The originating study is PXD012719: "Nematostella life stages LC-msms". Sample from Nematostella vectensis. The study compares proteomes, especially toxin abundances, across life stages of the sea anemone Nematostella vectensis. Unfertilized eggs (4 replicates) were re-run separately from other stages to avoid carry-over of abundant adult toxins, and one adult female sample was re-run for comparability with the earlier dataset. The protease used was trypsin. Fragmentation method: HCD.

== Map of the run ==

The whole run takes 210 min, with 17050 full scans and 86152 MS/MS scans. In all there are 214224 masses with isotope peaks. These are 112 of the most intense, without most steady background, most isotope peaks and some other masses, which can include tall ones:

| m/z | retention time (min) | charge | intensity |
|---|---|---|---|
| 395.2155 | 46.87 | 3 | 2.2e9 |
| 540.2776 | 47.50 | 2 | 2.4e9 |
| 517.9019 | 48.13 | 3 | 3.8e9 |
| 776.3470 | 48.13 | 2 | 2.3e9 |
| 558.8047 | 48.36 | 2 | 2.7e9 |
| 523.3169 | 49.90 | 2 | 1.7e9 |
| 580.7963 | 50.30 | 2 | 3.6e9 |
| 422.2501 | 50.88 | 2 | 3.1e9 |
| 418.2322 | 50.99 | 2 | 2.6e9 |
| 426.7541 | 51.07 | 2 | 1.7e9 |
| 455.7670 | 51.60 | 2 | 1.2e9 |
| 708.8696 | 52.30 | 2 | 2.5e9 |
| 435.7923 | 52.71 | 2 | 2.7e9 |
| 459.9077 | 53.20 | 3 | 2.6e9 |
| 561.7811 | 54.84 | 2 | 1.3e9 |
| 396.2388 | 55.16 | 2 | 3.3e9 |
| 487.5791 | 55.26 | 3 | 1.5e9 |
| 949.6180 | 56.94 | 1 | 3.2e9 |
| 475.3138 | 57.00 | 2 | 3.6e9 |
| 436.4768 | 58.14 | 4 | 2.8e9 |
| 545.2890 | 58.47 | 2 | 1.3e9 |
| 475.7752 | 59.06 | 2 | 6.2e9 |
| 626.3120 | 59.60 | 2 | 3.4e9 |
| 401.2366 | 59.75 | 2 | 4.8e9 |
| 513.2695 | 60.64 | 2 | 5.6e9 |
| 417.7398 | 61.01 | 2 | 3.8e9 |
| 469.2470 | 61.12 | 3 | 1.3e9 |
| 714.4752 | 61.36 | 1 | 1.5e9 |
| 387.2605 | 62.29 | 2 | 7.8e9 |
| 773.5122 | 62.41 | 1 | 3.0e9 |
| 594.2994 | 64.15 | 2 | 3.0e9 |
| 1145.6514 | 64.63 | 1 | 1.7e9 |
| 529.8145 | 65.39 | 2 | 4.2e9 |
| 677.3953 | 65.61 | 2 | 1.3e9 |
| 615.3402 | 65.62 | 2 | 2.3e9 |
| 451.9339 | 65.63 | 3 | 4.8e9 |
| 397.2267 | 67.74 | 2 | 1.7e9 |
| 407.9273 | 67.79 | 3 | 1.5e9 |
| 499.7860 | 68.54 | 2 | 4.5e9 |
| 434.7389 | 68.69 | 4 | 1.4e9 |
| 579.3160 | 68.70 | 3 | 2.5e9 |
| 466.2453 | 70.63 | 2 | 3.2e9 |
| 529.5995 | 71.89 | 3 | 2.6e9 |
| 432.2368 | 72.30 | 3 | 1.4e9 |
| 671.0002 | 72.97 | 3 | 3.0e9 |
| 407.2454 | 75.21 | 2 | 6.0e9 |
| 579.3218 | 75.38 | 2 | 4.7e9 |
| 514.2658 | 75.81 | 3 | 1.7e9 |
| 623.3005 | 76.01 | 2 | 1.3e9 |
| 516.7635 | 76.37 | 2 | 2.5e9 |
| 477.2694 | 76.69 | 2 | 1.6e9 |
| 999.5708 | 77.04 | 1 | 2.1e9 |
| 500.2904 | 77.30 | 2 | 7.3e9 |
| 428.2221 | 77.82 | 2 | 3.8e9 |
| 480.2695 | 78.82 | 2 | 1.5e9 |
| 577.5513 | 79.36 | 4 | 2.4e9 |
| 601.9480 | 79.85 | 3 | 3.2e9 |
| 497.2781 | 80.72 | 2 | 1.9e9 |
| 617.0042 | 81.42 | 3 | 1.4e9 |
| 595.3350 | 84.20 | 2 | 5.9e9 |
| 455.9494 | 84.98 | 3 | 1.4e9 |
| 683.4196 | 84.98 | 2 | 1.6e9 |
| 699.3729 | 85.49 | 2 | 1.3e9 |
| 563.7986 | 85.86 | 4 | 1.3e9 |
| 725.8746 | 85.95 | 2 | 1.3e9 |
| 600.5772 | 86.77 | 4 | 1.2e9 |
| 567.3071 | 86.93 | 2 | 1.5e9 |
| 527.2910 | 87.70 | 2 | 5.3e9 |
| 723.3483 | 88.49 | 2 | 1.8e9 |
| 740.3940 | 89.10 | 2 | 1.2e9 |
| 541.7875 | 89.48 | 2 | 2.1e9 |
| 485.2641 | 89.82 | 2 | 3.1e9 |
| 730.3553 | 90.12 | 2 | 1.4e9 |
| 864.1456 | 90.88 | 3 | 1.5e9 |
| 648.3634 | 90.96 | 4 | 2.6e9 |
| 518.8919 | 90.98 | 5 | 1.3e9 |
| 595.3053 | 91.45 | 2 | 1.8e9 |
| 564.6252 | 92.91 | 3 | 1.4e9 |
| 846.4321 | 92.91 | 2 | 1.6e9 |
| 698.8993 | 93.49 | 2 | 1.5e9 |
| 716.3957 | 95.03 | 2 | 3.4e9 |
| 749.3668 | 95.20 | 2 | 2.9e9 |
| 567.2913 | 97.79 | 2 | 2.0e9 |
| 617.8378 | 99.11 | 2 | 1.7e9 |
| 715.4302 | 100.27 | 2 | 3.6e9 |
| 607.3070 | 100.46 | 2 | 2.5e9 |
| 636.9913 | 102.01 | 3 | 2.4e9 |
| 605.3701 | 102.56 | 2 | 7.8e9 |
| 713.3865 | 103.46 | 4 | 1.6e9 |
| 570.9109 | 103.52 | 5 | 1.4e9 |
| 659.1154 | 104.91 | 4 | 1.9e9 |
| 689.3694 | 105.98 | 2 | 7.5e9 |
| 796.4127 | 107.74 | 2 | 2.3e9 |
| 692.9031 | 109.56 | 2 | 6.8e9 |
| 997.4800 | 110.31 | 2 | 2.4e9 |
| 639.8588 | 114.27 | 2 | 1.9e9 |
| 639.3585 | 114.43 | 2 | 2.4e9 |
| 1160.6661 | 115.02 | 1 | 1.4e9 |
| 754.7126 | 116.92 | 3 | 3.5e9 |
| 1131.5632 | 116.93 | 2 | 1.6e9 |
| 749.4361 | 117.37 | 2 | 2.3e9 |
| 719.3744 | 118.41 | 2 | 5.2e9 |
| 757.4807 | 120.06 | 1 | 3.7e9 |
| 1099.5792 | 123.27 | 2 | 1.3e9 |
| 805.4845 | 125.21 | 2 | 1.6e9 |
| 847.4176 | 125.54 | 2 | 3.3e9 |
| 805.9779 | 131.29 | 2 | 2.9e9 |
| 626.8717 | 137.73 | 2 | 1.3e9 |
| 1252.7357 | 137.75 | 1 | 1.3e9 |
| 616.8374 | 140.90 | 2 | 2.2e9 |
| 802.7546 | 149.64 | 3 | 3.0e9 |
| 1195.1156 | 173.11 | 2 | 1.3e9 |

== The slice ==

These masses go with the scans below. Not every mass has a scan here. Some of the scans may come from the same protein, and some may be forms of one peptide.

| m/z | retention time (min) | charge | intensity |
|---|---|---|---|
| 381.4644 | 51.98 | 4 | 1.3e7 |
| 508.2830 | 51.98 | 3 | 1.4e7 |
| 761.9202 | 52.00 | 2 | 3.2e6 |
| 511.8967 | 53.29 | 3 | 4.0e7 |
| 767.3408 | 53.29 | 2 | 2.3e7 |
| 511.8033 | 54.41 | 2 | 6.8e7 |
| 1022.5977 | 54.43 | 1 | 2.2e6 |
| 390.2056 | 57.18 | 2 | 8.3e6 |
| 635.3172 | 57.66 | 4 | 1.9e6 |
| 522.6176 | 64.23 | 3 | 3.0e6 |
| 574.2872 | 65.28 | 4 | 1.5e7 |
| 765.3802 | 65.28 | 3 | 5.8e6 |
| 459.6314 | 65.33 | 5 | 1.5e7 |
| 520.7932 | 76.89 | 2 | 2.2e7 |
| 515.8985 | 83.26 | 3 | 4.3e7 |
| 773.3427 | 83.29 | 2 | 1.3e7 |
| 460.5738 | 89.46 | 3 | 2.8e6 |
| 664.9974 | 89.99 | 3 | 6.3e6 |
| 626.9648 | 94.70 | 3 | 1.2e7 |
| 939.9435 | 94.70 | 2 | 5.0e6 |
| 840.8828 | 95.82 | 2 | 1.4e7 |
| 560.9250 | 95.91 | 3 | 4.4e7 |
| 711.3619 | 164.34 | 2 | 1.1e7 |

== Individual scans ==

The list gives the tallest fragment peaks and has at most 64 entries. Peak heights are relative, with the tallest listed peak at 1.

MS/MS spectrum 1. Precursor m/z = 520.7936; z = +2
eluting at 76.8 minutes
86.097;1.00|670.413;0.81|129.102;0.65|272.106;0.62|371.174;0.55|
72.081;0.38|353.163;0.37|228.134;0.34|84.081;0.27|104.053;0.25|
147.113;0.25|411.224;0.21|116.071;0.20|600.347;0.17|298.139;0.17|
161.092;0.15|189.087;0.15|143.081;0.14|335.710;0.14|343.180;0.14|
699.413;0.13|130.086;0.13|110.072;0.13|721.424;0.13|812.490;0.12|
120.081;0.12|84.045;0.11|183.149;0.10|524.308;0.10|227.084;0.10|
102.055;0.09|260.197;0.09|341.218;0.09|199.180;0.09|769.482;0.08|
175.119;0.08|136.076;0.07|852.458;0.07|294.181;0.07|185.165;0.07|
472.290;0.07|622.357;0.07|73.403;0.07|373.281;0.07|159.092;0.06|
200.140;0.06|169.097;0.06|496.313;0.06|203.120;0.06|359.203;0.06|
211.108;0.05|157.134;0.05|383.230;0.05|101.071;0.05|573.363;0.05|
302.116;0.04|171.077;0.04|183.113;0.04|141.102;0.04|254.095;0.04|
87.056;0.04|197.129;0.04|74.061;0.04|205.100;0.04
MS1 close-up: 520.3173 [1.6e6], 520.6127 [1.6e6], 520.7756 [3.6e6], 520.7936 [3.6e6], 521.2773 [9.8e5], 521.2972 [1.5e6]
Matched peaks: 72.081 -> immonium V | 84.045 -> immonium E-H2O | 84.081 -> immonium K-NH3 | 86.097 -> immonium L/I | 102.055 -> immonium E | 129.102 -> y1-H2O | 130.086 -> y1-NH3 | 141.102 -> PA-CO internal | 147.113 -> y1 | 169.097 -> PA internal | 197.129 -> VP internal | 254.095 -> b2-H2O | 260.197 -> y2 | 272.106 -> b2 | 298.139 -> PAE internal | 335.710 -> y6++ | 343.180 -> a3 | 353.163 -> b3-H2O | 371.174 -> b3 | 373.281 -> y3 | 411.224 -> PAEL internal | 524.308 -> PAELL internal | 573.363 -> y5 | 670.413 -> y6 | 769.482 -> y7
Best hit: C(+39.99)KVPAELLK
Match confidence: 75%
From: Protein DD3-3 (NEMVEDRAFT_v1g100529, A7S197), if the peptide is right

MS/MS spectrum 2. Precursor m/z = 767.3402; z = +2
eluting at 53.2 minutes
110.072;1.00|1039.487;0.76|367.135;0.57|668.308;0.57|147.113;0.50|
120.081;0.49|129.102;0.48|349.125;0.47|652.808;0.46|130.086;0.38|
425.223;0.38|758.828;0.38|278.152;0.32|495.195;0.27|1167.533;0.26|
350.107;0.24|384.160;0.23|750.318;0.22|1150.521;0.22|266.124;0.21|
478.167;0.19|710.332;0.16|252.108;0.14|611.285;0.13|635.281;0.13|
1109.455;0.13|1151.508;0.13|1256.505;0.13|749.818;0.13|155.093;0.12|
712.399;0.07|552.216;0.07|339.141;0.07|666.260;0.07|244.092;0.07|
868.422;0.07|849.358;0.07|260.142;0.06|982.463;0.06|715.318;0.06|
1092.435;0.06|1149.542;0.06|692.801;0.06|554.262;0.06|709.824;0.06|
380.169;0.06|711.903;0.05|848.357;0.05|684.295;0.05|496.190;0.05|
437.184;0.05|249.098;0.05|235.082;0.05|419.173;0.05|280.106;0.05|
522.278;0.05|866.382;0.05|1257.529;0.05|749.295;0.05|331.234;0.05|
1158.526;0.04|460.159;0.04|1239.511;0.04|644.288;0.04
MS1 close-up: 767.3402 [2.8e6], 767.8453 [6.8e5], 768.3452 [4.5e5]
Matched peaks: 110.072 -> immonium H | 120.081 -> immonium F | 129.102 -> y1-H2O | 130.086 -> y1-NH3 | 147.113 -> y1 | 244.092 -> GGE internal | 252.108 -> NH internal | 260.142 -> y2-H2O | 266.124 -> HQ internal | 278.152 -> y2 | 339.141 -> a3 | 349.125 -> b3-H2O | 350.107 -> b3-NH3 | 367.135 -> b3 | 380.169 -> NHQ internal | 384.160 -> b7++ | 425.223 -> y3 | 478.167 -> b4-NH3 | 495.195 -> b4 | 552.216 -> b5 | 554.262 -> y4 | 611.285 -> y5 | 644.288 -> y12-NH3++ | 652.808 -> y12++ | 666.260 -> b6 | 668.308 -> y6 | 709.824 -> y13++ | 749.295 -> b7-H2O | 758.828 -> precursor-NH3++ | 848.357 -> b8-H2O | 849.358 -> b8-NH3 | 866.382 -> b8 | 868.422 -> y8 | 982.463 -> y9 | 1039.487 -> y10 | 1092.435 -> b11-NH3 | 1109.455 -> b11 | 1149.542 -> y11-H2O | 1150.521 -> y11-NH3 | 1167.533 -> y11 | 1239.511 -> b12-NH3 | 1256.505 -> b12
Best hit: DNHQGNTVGGEFMK
Match confidence: 99%
From: Protein DD3-3 (NEMVEDRAFT_v1g100529, A7S197)

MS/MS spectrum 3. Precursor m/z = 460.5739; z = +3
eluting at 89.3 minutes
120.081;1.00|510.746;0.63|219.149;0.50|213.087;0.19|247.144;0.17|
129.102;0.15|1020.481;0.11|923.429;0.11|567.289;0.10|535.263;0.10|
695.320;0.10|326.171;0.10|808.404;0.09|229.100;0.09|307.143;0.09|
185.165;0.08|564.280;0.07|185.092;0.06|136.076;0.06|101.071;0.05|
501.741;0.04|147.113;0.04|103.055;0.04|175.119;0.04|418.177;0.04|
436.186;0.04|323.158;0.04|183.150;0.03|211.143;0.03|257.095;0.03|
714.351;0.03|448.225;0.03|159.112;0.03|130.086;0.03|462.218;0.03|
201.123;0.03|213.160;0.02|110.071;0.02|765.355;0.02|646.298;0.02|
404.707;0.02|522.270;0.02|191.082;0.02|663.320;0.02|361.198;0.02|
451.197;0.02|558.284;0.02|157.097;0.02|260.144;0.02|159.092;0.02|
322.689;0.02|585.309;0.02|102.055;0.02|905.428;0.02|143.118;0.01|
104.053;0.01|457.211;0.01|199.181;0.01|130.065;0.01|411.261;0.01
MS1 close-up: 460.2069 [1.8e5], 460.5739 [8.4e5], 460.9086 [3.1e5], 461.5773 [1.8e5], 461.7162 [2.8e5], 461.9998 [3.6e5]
Matched peaks: 102.055 -> immonium E | 104.053 -> immonium M | 120.081 -> immonium F | 129.102 -> y1-H2O | 130.086 -> y1-NH3 | 147.113 -> y1 | 183.150 -> IP-CO internal | 185.092 -> PD-CO internal | 185.165 -> VI-CO internal | 211.143 -> IP internal | 213.087 -> PD internal | 213.160 -> VI internal | 219.149 -> a2 | 247.144 -> b2 | 260.144 -> MK internal | 307.143 -> y2 | 326.171 -> IPD internal | 404.707 -> y6++ | 418.177 -> y3-H2O | 436.186 -> y3 | 457.211 -> PDIM internal | 462.218 -> y7++ | 501.741 -> y8-H2O++ | 510.746 -> y8++ | 558.284 -> y9-H2O++ | 564.280 -> y4 | 567.289 -> y9++ | 585.309 -> PDIMK internal | 695.320 -> y5 | 714.351 -> PDIMKE internal | 808.404 -> y6 | 905.428 -> y7-H2O | 923.429 -> y7 | 1020.481 -> y8
Best hit: FVIPDIMKEC(+57.02)K
Match confidence: 99%
From: Protein DD3-3 (NEMVEDRAFT_v1g100529, A7S197)

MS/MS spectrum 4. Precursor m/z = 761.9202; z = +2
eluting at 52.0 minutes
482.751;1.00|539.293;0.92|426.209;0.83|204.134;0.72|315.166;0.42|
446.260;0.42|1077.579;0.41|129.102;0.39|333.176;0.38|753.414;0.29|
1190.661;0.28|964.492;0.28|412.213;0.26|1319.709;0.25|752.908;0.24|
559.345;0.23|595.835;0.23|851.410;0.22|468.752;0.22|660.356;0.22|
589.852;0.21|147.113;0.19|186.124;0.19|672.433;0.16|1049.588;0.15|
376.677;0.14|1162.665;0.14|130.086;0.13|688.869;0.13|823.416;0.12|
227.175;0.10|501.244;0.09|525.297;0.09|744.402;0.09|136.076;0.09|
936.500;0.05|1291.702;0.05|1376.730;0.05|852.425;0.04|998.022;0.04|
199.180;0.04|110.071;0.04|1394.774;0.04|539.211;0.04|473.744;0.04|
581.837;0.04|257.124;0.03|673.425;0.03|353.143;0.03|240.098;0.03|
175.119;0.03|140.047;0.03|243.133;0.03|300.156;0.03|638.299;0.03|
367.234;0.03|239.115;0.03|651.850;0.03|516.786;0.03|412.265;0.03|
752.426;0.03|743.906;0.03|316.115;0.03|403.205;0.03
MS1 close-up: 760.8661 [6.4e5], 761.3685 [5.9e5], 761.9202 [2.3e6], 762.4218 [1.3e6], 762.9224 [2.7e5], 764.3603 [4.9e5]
Matched peaks: 110.071 -> immonium H | 129.102 -> y1-H2O | 130.086 -> y1-NH3 | 147.113 -> y1 | 186.124 -> y2-H2O | 199.180 -> LL-CO internal | 204.134 -> y2 | 227.175 -> LL internal | 243.133 -> LE internal | 300.156 -> LEG internal | 315.166 -> y3-H2O | 333.176 -> y3 | 376.677 -> b7++ | 426.209 -> b8++ | 446.260 -> y4 | 473.744 -> b9-H2O++ | 482.751 -> b9++ | 501.244 -> b5 | 539.293 -> b10++ | 559.345 -> y5 | 589.852 -> y10++ | 595.835 -> b11++ | 638.299 -> b6 | 651.850 -> b12-NH3++ | 660.356 -> b12++ | 672.433 -> y6 | 688.869 -> b13++ | 752.908 -> precursor-H2O++ | 753.414 -> precursor-NH3++ | 823.416 -> a8 | 851.410 -> b8 | 936.500 -> a9 | 964.492 -> b9 | 1049.588 -> a10 | 1077.579 -> b10 | 1162.665 -> a11 | 1190.661 -> b11 | 1319.709 -> b12 | 1376.730 -> b13 | 1394.774 -> y12
Best hit: AGTDRHNVLLLEGK
Match confidence: 99%
From: Protein DD3-3 (NEMVEDRAFT_v1g100529, A7S197)

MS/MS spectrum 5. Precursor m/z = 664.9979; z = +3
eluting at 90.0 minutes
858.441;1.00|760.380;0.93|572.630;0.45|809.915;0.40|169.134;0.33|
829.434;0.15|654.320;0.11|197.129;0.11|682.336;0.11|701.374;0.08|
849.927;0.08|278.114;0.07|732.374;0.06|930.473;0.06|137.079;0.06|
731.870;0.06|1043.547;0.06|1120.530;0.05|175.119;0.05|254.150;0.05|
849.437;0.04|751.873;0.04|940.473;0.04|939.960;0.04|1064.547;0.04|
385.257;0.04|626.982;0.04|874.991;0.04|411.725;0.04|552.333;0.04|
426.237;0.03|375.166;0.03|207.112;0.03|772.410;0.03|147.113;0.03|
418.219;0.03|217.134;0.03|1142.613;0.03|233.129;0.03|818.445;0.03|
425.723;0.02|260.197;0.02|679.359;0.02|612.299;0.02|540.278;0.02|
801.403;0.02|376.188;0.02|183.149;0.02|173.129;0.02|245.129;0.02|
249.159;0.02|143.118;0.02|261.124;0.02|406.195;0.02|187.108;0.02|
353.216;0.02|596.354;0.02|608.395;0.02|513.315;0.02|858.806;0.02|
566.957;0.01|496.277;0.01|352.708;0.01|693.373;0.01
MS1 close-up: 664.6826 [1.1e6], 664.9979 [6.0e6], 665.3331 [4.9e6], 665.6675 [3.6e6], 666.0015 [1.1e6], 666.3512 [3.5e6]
Matched peaks: 169.134 -> PV-CO internal | 175.119 -> y1 | 187.108 -> VS internal | 197.129 -> PV internal | 217.134 -> PF-CO internal | 233.129 -> YP-CO internal | 245.129 -> PF internal | 254.150 -> PVG internal | 261.124 -> YP internal | 278.114 -> b2 | 353.216 -> PVGV internal | 375.166 -> b3 | 418.219 -> y3 | 540.278 -> y14+++ | 572.630 -> y15+++ | 596.354 -> PVGVSR internal | 612.299 -> y5 | 626.982 -> y16+++ | 682.336 -> y11++ | 731.870 -> y12++ | 732.374 -> y12++ 13C | 751.873 -> y13-NH3++ | 760.380 -> y13++ | 801.403 -> y14-NH3++ | 809.915 -> y14++ | 849.437 -> y15-H2O++ | 849.927 -> y15-NH3++ | 858.441 -> y15++ | 1120.530 -> y9
Best hit: (+43.01)-AYPVGVSRPFTYGHWGR
Match confidence: 75%
From: Protein DD3-3 (NEMVEDRAFT_v1g100529, A7S197), if the peptide is right

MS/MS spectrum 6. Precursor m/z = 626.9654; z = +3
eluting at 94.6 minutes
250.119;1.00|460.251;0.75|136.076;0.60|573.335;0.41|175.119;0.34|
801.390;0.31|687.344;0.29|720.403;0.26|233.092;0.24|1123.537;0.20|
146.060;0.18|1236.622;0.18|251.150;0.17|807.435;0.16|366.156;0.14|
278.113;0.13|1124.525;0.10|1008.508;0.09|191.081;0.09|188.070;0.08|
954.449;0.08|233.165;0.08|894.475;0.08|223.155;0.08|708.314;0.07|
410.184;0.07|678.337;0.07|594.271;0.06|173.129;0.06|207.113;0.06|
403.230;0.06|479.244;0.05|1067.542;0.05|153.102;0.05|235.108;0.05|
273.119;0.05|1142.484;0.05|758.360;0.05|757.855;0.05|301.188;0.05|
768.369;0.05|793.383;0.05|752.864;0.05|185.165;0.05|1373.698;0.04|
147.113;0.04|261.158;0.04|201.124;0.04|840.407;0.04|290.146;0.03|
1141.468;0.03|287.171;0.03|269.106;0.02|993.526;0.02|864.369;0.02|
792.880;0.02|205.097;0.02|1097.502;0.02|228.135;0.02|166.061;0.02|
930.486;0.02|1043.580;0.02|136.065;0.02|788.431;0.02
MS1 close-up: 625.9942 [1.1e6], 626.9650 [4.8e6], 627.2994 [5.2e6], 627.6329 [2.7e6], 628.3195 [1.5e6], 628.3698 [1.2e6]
Matched peaks: 136.076 -> immonium Y | 175.119 -> y1 | 207.113 -> SF-CO internal | 223.155 -> HL-CO internal | 233.165 -> FL-CO internal | 235.108 -> SF internal | 250.119 -> a2 | 251.150 -> HL internal | 261.158 -> FL internal | 269.106 -> MH internal | 273.119 -> y2-NH3 | 278.113 -> b2 | 287.171 -> y5++ | 290.146 -> y2 | 403.230 -> y3 | 460.251 -> y4 | 479.244 -> PMHL internal | 573.335 -> y5 | 594.271 -> PMHLD internal | 678.337 -> y12-H2O++ | 687.344 -> y12++ | 708.314 -> PMHLDN internal | 720.403 -> y6 | 752.864 -> y13++ | 792.880 -> y14-NH3++ | 801.390 -> y14++ | 807.435 -> y7 | 894.475 -> y8 | 1008.508 -> y9 | 1123.537 -> y10 | 1141.468 -> b10-H2O | 1236.622 -> y11
Best hit: NYPMHLDNSSFLGLDR
Match confidence: 99%
From: Protein DD3-3 (NEMVEDRAFT_v1g100529, A7S197)

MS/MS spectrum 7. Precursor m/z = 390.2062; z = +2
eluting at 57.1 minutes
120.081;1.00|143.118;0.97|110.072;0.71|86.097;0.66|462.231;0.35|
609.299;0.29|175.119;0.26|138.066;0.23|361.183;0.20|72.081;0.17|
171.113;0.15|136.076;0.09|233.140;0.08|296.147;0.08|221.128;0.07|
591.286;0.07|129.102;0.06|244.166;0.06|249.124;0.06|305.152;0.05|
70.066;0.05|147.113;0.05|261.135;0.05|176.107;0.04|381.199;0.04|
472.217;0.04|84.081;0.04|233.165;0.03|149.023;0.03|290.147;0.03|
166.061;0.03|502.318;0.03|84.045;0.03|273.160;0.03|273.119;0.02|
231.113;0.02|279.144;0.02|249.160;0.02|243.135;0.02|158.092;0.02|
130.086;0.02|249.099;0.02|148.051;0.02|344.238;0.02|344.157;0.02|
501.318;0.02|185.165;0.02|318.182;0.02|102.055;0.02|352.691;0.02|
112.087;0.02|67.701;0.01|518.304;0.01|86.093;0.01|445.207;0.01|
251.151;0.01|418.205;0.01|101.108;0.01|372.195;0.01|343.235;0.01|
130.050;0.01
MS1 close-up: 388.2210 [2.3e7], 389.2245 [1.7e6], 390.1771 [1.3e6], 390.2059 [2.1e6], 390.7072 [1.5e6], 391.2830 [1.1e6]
Matched peaks: 86.097 -> immonium L/I | 112.087 -> immonium R-NH3 | 120.081 -> immonium F | 143.118 -> a2 | 158.092 -> y1-NH3 | 171.113 -> b2 | 175.119 -> y1 | 221.128 -> FT-CO internal | 231.113 -> FT-H2O internal | 249.124 -> FT internal | 273.119 -> y2-NH3 | 290.147 -> y2 | 296.147 -> y5-H2O++ | 305.152 -> y5++ | 318.182 -> b3 | 344.157 -> y3-NH3 | 352.691 -> y6-H2O++ | 361.183 -> y3 | 381.199 -> precursor-H2O++ | 445.207 -> y4-NH3 | 462.231 -> y4 | 591.286 -> y5-H2O | 609.299 -> y5
Best hit: GLFTADR
Match confidence: 99%
From: Protein DD3-3 (NEMVEDRAFT_v1g100529, A7S197)

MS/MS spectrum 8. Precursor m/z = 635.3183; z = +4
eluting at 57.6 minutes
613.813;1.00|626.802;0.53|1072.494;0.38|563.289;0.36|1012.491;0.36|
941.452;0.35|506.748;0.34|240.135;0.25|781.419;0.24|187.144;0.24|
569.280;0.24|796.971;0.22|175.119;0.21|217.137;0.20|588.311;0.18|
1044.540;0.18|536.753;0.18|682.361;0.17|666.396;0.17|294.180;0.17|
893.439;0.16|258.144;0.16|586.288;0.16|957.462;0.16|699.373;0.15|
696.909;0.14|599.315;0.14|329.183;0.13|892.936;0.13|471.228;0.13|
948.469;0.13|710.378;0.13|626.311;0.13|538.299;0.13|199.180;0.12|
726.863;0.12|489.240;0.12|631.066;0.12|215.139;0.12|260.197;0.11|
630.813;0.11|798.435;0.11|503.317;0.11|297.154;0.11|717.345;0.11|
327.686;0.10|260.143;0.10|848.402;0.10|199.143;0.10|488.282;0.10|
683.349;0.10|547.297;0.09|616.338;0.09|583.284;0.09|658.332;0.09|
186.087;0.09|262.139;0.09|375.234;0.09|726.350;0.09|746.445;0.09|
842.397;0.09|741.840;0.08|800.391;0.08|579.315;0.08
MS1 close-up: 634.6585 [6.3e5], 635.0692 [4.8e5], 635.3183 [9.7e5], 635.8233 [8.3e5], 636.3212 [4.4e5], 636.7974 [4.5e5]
Matched peaks: 262.139 -> y2 | 503.317 -> y4 | 569.280 -> b5 | 586.288 -> b15+++ | 630.813 -> precursor-NH3++++ | 631.066 -> precursor-NH3++++ 13C | 658.332 -> y10++ | 682.361 -> b6 | 726.863 -> y11++ | 781.419 -> y6 | 800.391 -> y12++ | 892.936 -> y14++ | 893.439 -> y14++ 13C
Best hit: NSRPNIANAFHYQDKYDLKDK via the M+1 peak
Match confidence: 90%
From: Protein DD3-3 (NEMVEDRAFT_v1g100529, A7S197)

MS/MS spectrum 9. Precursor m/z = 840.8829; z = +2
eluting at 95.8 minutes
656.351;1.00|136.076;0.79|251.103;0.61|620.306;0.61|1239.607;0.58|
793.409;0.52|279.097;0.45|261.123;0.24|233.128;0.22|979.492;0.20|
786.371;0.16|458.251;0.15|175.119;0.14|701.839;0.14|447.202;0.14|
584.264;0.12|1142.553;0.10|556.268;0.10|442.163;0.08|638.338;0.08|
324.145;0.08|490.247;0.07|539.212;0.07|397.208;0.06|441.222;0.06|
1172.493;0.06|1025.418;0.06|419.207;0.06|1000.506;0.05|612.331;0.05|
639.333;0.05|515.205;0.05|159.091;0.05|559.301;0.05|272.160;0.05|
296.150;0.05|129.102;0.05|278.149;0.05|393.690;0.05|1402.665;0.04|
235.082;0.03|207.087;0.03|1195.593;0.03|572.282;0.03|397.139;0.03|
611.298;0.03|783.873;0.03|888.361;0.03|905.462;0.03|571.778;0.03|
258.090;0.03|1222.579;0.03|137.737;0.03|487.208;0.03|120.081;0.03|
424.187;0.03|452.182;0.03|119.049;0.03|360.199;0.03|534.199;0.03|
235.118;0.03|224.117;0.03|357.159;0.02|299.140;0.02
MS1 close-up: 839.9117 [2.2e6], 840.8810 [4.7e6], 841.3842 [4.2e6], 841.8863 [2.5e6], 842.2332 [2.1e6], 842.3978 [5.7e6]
Matched peaks: 136.076 -> immonium Y | 159.091 -> immonium W | 175.119 -> y1 | 233.128 -> YP-CO internal | 235.118 -> HP internal | 251.103 -> a2 | 261.123 -> YP internal | 279.097 -> b2 | 296.150 -> WH-CO internal | 324.145 -> WH internal | 397.208 -> y6++ | 424.187 -> YYP internal | 441.222 -> y3-NH3 | 442.163 -> b3 | 447.202 -> PYW internal | 458.251 -> y3 | 487.208 -> YWH internal | 490.247 -> y7++ | 539.212 -> b4 | 559.301 -> y4 | 571.778 -> y8++ | 572.282 -> y8++ 13C | 584.264 -> PYWH internal | 611.298 -> y9-H2O++ | 620.306 -> y9++ | 638.338 -> y5-H2O | 639.333 -> y5-NH3 | 656.351 -> y5 | 701.839 -> y10++ | 793.409 -> y6 | 888.361 -> b6 | 979.492 -> y7 | 1025.418 -> b7 | 1142.553 -> y8 | 1222.579 -> y9-NH3 | 1239.607 -> y9 | 1402.665 -> y10
Best hit: DYYPYWHPTPWR
Match confidence: 99%
From: Protein DD3-3 (NEMVEDRAFT_v1g100529, A7S197)

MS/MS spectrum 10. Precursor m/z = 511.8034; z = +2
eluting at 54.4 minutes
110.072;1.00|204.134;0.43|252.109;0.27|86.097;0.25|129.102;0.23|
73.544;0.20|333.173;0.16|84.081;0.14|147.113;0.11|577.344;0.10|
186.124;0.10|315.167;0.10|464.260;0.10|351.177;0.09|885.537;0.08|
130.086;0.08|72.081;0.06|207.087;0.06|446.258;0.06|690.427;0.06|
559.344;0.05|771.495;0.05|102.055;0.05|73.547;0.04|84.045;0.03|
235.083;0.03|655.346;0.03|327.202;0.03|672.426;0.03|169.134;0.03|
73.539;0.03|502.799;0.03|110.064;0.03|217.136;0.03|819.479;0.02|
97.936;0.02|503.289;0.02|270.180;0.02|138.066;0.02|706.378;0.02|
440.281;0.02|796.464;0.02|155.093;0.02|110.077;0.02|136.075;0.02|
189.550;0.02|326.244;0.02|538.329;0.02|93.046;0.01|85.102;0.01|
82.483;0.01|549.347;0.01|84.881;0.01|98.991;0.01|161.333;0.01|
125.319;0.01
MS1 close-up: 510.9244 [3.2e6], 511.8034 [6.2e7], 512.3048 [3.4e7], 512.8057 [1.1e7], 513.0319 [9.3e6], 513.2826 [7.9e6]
Relative to scan 4, this peptide measures about 500.23 Da lighter. Recurring here: that scan's y1, y2, y3, y4, y5 and y6. Moved by the same mass: that scan's b8 to 351.177 (b3 here), b9 to 464.260 (b4 here), b10 to 577.344 (b5 here), b11 to 690.427 (b6 here), b12 to 819.479 (b7 here).
Matched peaks: 72.081 -> immonium V | 84.045 -> immonium E-H2O | 84.081 -> immonium K-NH3 | 86.097 -> immonium L/I | 102.055 -> immonium E | 110.072 -> immonium H | 129.102 -> y1-H2O | 130.086 -> y1-NH3 | 147.113 -> y1 | 186.124 -> y2-H2O | 204.134 -> y2 | 235.083 -> b2-NH3 | 252.109 -> b2 | 315.167 -> y3-H2O | 326.244 -> VLL internal | 327.202 -> NVL internal | 333.173 -> y3 | 351.177 -> b3 | 446.258 -> y4 | 464.260 -> b4 | 502.799 -> precursor-H2O++ | 503.289 -> precursor-NH3++ | 549.347 -> a5 | 559.344 -> y5 | 577.344 -> b5 | 672.426 -> y6 | 690.427 -> b6 | 771.495 -> y7 | 819.479 -> b7 | 885.537 -> y8
Best hit: HNVLLLEGK
Match confidence: 99%
From: Protein DD3-3 (NEMVEDRAFT_v1g100529, A7S197)

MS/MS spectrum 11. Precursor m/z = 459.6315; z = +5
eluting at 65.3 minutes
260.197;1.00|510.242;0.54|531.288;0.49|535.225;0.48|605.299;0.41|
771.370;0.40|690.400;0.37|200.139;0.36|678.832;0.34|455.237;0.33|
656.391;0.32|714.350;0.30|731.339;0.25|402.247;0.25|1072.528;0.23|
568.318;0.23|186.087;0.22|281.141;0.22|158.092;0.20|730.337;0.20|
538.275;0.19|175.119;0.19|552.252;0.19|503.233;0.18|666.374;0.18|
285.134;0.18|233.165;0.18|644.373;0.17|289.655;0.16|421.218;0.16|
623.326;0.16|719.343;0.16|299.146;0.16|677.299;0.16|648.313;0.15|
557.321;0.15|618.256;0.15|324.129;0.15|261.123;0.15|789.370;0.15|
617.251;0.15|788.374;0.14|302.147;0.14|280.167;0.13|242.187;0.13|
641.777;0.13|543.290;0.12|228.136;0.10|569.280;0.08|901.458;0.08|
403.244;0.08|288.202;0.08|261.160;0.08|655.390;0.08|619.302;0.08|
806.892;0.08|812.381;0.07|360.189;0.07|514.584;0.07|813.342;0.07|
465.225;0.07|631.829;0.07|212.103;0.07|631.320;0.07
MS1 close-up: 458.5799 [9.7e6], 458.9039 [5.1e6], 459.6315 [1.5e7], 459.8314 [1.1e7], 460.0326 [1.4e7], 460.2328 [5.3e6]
Matched peaks: 242.187 -> y2-H2O | 260.197 -> y2 | 455.237 -> b4 | 514.584 -> y12+++ | 552.252 -> b5-NH3 | 569.280 -> b5 | 605.299 -> y9++ | 666.374 -> y5 | 678.832 -> y10++ | 714.350 -> y11++ | 771.370 -> y12++ | 806.892 -> y13++ | 1072.528 -> y8
Best hit: NSRPNIANAFHYQDKYDLK
Match confidence: 99%
From: Protein DD3-3 (NEMVEDRAFT_v1g100529, A7S197)

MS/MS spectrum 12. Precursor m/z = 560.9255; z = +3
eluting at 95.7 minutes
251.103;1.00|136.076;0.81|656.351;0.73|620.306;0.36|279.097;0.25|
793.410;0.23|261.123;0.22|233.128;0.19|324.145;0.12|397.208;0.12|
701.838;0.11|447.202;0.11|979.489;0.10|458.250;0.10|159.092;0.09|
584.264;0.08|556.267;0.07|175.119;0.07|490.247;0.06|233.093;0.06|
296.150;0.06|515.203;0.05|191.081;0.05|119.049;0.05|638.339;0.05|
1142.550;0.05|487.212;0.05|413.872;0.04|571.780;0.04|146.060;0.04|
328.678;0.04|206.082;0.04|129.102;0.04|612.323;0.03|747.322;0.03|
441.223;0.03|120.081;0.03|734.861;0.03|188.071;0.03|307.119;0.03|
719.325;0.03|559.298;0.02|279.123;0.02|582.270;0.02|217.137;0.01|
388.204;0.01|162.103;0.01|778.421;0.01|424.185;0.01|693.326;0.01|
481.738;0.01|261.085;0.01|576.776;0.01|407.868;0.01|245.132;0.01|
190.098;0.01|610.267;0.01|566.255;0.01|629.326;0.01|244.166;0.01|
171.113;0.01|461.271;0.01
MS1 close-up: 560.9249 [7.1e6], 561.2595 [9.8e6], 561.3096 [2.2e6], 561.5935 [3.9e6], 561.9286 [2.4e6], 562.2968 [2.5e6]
The same neutral mass as scan 9, at another charge and at about the same time. Shared peaks include scan 9's y6, y6++, y7, y7++, y8, y8++, y9++ and y10++.
Matched peaks: 136.076 -> immonium Y | 159.092 -> immonium W | 175.119 -> y1 | 233.128 -> YP-CO internal | 251.103 -> a2 | 261.085 -> b2-H2O | 261.123 -> YP internal | 279.097 -> b2 | 296.150 -> WH-CO internal | 324.145 -> WH internal | 328.678 -> y5++ | 388.204 -> y6-H2O++ | 397.208 -> y6++ | 413.872 -> y9+++ | 424.185 -> YYP internal | 441.223 -> y3-NH3 | 447.202 -> PYW internal | 458.250 -> y3 | 481.738 -> y7-NH3++ | 487.212 -> YWH internal | 490.247 -> y7++ | 559.298 -> y4 | 571.780 -> y8++ | 584.264 -> PYWH internal | 610.267 -> YPYW internal | 620.306 -> y9++ | 638.339 -> y5-H2O | 656.351 -> y5 | 693.326 -> y10-NH3++ | 701.838 -> y10++ | 793.410 -> y6 | 979.489 -> y7 | 1142.550 -> y8
Best hit: DYYPYWHPTPWR
Match confidence: 99%
From: Protein DD3-3 (NEMVEDRAFT_v1g100529, A7S197)

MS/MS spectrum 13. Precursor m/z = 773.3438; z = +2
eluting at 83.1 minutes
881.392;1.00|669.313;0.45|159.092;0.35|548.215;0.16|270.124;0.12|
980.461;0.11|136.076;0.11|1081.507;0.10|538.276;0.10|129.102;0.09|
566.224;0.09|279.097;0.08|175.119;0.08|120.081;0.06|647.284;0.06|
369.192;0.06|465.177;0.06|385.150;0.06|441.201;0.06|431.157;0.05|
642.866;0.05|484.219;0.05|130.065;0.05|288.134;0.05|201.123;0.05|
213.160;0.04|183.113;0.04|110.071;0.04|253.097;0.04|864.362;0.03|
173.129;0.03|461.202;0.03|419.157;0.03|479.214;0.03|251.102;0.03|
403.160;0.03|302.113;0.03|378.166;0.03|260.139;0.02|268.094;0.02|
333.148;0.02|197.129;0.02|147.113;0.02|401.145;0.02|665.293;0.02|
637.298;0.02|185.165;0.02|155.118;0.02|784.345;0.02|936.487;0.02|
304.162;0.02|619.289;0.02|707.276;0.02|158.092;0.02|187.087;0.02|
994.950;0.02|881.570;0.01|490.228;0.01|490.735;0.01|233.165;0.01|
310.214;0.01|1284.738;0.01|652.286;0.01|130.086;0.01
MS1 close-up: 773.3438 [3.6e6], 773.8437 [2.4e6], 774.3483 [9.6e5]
Matched peaks: 110.071 -> immonium H | 136.076 -> immonium Y | 158.092 -> y1-NH3 | 159.092 -> immonium W | 173.129 -> TV-CO internal | 175.119 -> y1 | 183.113 -> TV-H2O internal | 197.129 -> VP internal | 201.123 -> TV internal | 251.102 -> a2 | 260.139 -> WT-CO internal | 270.124 -> WT-H2O internal | 279.097 -> b2 | 288.134 -> WT internal | 302.113 -> DW internal | 304.162 -> y2 | 385.150 -> DWT-H2O internal | 403.160 -> DWT internal | 441.201 -> y7++ | 465.177 -> b3 | 490.735 -> y8++ | 538.276 -> y4 | 548.215 -> b4-H2O | 566.224 -> b4 | 637.298 -> a5 | 647.284 -> b5-H2O | 652.286 -> y5-NH3 | 665.293 -> b5 | 669.313 -> y5 | 784.345 -> y6 | 864.362 -> y7-NH3 | 881.392 -> y7 | 980.461 -> y8 | 1081.507 -> y9
Best hit: YDWTVPDMPHER
Match confidence: 99%
From: Protein DD3-3 (NEMVEDRAFT_v1g100529, A7S197)

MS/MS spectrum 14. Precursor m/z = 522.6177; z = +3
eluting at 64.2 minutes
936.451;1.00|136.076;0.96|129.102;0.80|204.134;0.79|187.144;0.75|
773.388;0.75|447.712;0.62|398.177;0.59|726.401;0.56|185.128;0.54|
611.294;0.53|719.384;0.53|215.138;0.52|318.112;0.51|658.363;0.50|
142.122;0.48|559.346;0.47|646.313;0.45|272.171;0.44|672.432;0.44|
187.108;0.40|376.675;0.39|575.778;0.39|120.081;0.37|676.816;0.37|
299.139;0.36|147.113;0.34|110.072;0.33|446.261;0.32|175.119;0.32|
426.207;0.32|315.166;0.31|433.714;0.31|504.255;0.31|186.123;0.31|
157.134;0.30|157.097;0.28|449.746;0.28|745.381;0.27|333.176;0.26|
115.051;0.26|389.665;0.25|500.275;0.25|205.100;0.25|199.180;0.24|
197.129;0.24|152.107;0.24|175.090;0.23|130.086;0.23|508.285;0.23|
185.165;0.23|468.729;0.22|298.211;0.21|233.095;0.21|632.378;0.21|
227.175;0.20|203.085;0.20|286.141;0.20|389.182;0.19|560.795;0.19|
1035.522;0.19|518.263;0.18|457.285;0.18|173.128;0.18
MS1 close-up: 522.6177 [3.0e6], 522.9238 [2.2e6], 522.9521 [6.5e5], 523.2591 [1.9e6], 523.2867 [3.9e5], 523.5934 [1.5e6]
Against scan 4, this peptide measures about 43.01 Da heavier. Recurring here: that scan's y1, y2, y3, y4, y5 and y6. Shifted by that mass, divided by the ion's charge: that scan's b7++ to 398.177, b8++ to 447.712, b9++ to 504.255, b10++ to 560.795.
Matched peaks: 110.072 -> immonium H | 115.051 -> b1 | 129.102 -> y1-H2O | 130.086 -> y1-NH3 | 147.113 -> y1 | 186.123 -> y2-H2O | 187.108 -> y2-NH3 | 204.134 -> y2 | 315.166 -> y3-H2O | 333.176 -> y3 | 389.665 -> b7-NH3++ | 398.177 -> b7++ | 446.261 -> y4 | 447.712 -> b8++ | 504.255 -> b9++ | 559.346 -> y5 | 560.795 -> b10++ | 672.432 -> y6 | 726.401 -> y13++
Best hit: (+43.01)-AGTDRHNVLLLEGK
Match confidence: 75%
From: Protein DD3-3 (NEMVEDRAFT_v1g100529, A7S197), if the peptide is right

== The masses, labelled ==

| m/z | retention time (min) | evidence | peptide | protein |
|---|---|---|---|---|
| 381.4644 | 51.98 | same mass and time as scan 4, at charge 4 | AGTDRHNVLLLEGK | Protein DD3-3 (A7S197) |
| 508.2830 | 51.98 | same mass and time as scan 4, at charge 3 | AGTDRHNVLLLEGK | Protein DD3-3 (A7S197) |
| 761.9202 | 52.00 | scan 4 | AGTDRHNVLLLEGK | Protein DD3-3 (A7S197) |
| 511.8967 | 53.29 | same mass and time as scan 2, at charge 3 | DNHQGNTVGGEFMK | Protein DD3-3 (A7S197) |
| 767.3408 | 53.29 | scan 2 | DNHQGNTVGGEFMK | Protein DD3-3 (A7S197) |
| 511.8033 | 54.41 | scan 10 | HNVLLLEGK | Protein DD3-3 (A7S197) |
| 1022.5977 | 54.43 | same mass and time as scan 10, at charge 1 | HNVLLLEGK | Protein DD3-3 (A7S197) |
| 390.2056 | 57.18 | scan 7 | GLFTADR | Protein DD3-3 (A7S197) |
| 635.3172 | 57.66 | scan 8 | NSRPNIANAFHYQDKYDLKDK via the M+1 peak | Protein DD3-3 (A7S197) |
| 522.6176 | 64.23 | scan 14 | (+43.01)-AGTDRHNVLLLEGK (uncertain) | Protein DD3-3 (A7S197), if the peptide is right |
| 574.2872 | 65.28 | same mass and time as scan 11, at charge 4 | NSRPNIANAFHYQDKYDLK | Protein DD3-3 (A7S197) |
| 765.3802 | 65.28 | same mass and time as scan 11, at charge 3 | NSRPNIANAFHYQDKYDLK | Protein DD3-3 (A7S197) |
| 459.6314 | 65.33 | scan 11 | NSRPNIANAFHYQDKYDLK | Protein DD3-3 (A7S197) |
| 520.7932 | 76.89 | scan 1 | C(+39.99)KVPAELLK (uncertain) | Protein DD3-3 (A7S197), if the peptide is right |
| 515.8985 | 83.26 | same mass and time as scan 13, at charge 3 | YDWTVPDMPHER | Protein DD3-3 (A7S197) |
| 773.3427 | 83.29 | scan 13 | YDWTVPDMPHER | Protein DD3-3 (A7S197) |
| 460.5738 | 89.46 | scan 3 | FVIPDIMKEC(+57.02)K | Protein DD3-3 (A7S197) |
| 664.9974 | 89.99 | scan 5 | (+43.01)-AYPVGVSRPFTYGHWGR (uncertain) | Protein DD3-3 (A7S197), if the peptide is right |
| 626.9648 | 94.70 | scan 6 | NYPMHLDNSSFLGLDR | Protein DD3-3 (A7S197) |
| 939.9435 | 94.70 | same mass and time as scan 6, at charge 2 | NYPMHLDNSSFLGLDR | Protein DD3-3 (A7S197) |
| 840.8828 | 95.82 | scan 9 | DYYPYWHPTPWR | Protein DD3-3 (A7S197) |
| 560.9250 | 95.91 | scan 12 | DYYPYWHPTPWR | Protein DD3-3 (A7S197) |
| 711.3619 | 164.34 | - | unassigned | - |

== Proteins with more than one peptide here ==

- Scans 2, 3, 4, 6, 7, 8, 9, 10, 11, 12 and 13: 10 peptides of Protein DD3-3 (NEMVEDRAFT_v1g100529, A7S197). These scans cover residues 140-146, 174-185, 225-235, 266-291, 317-337, 445-458 and 476-491 of its 555 residues. Scans 1, 5 and 14 may belong here too.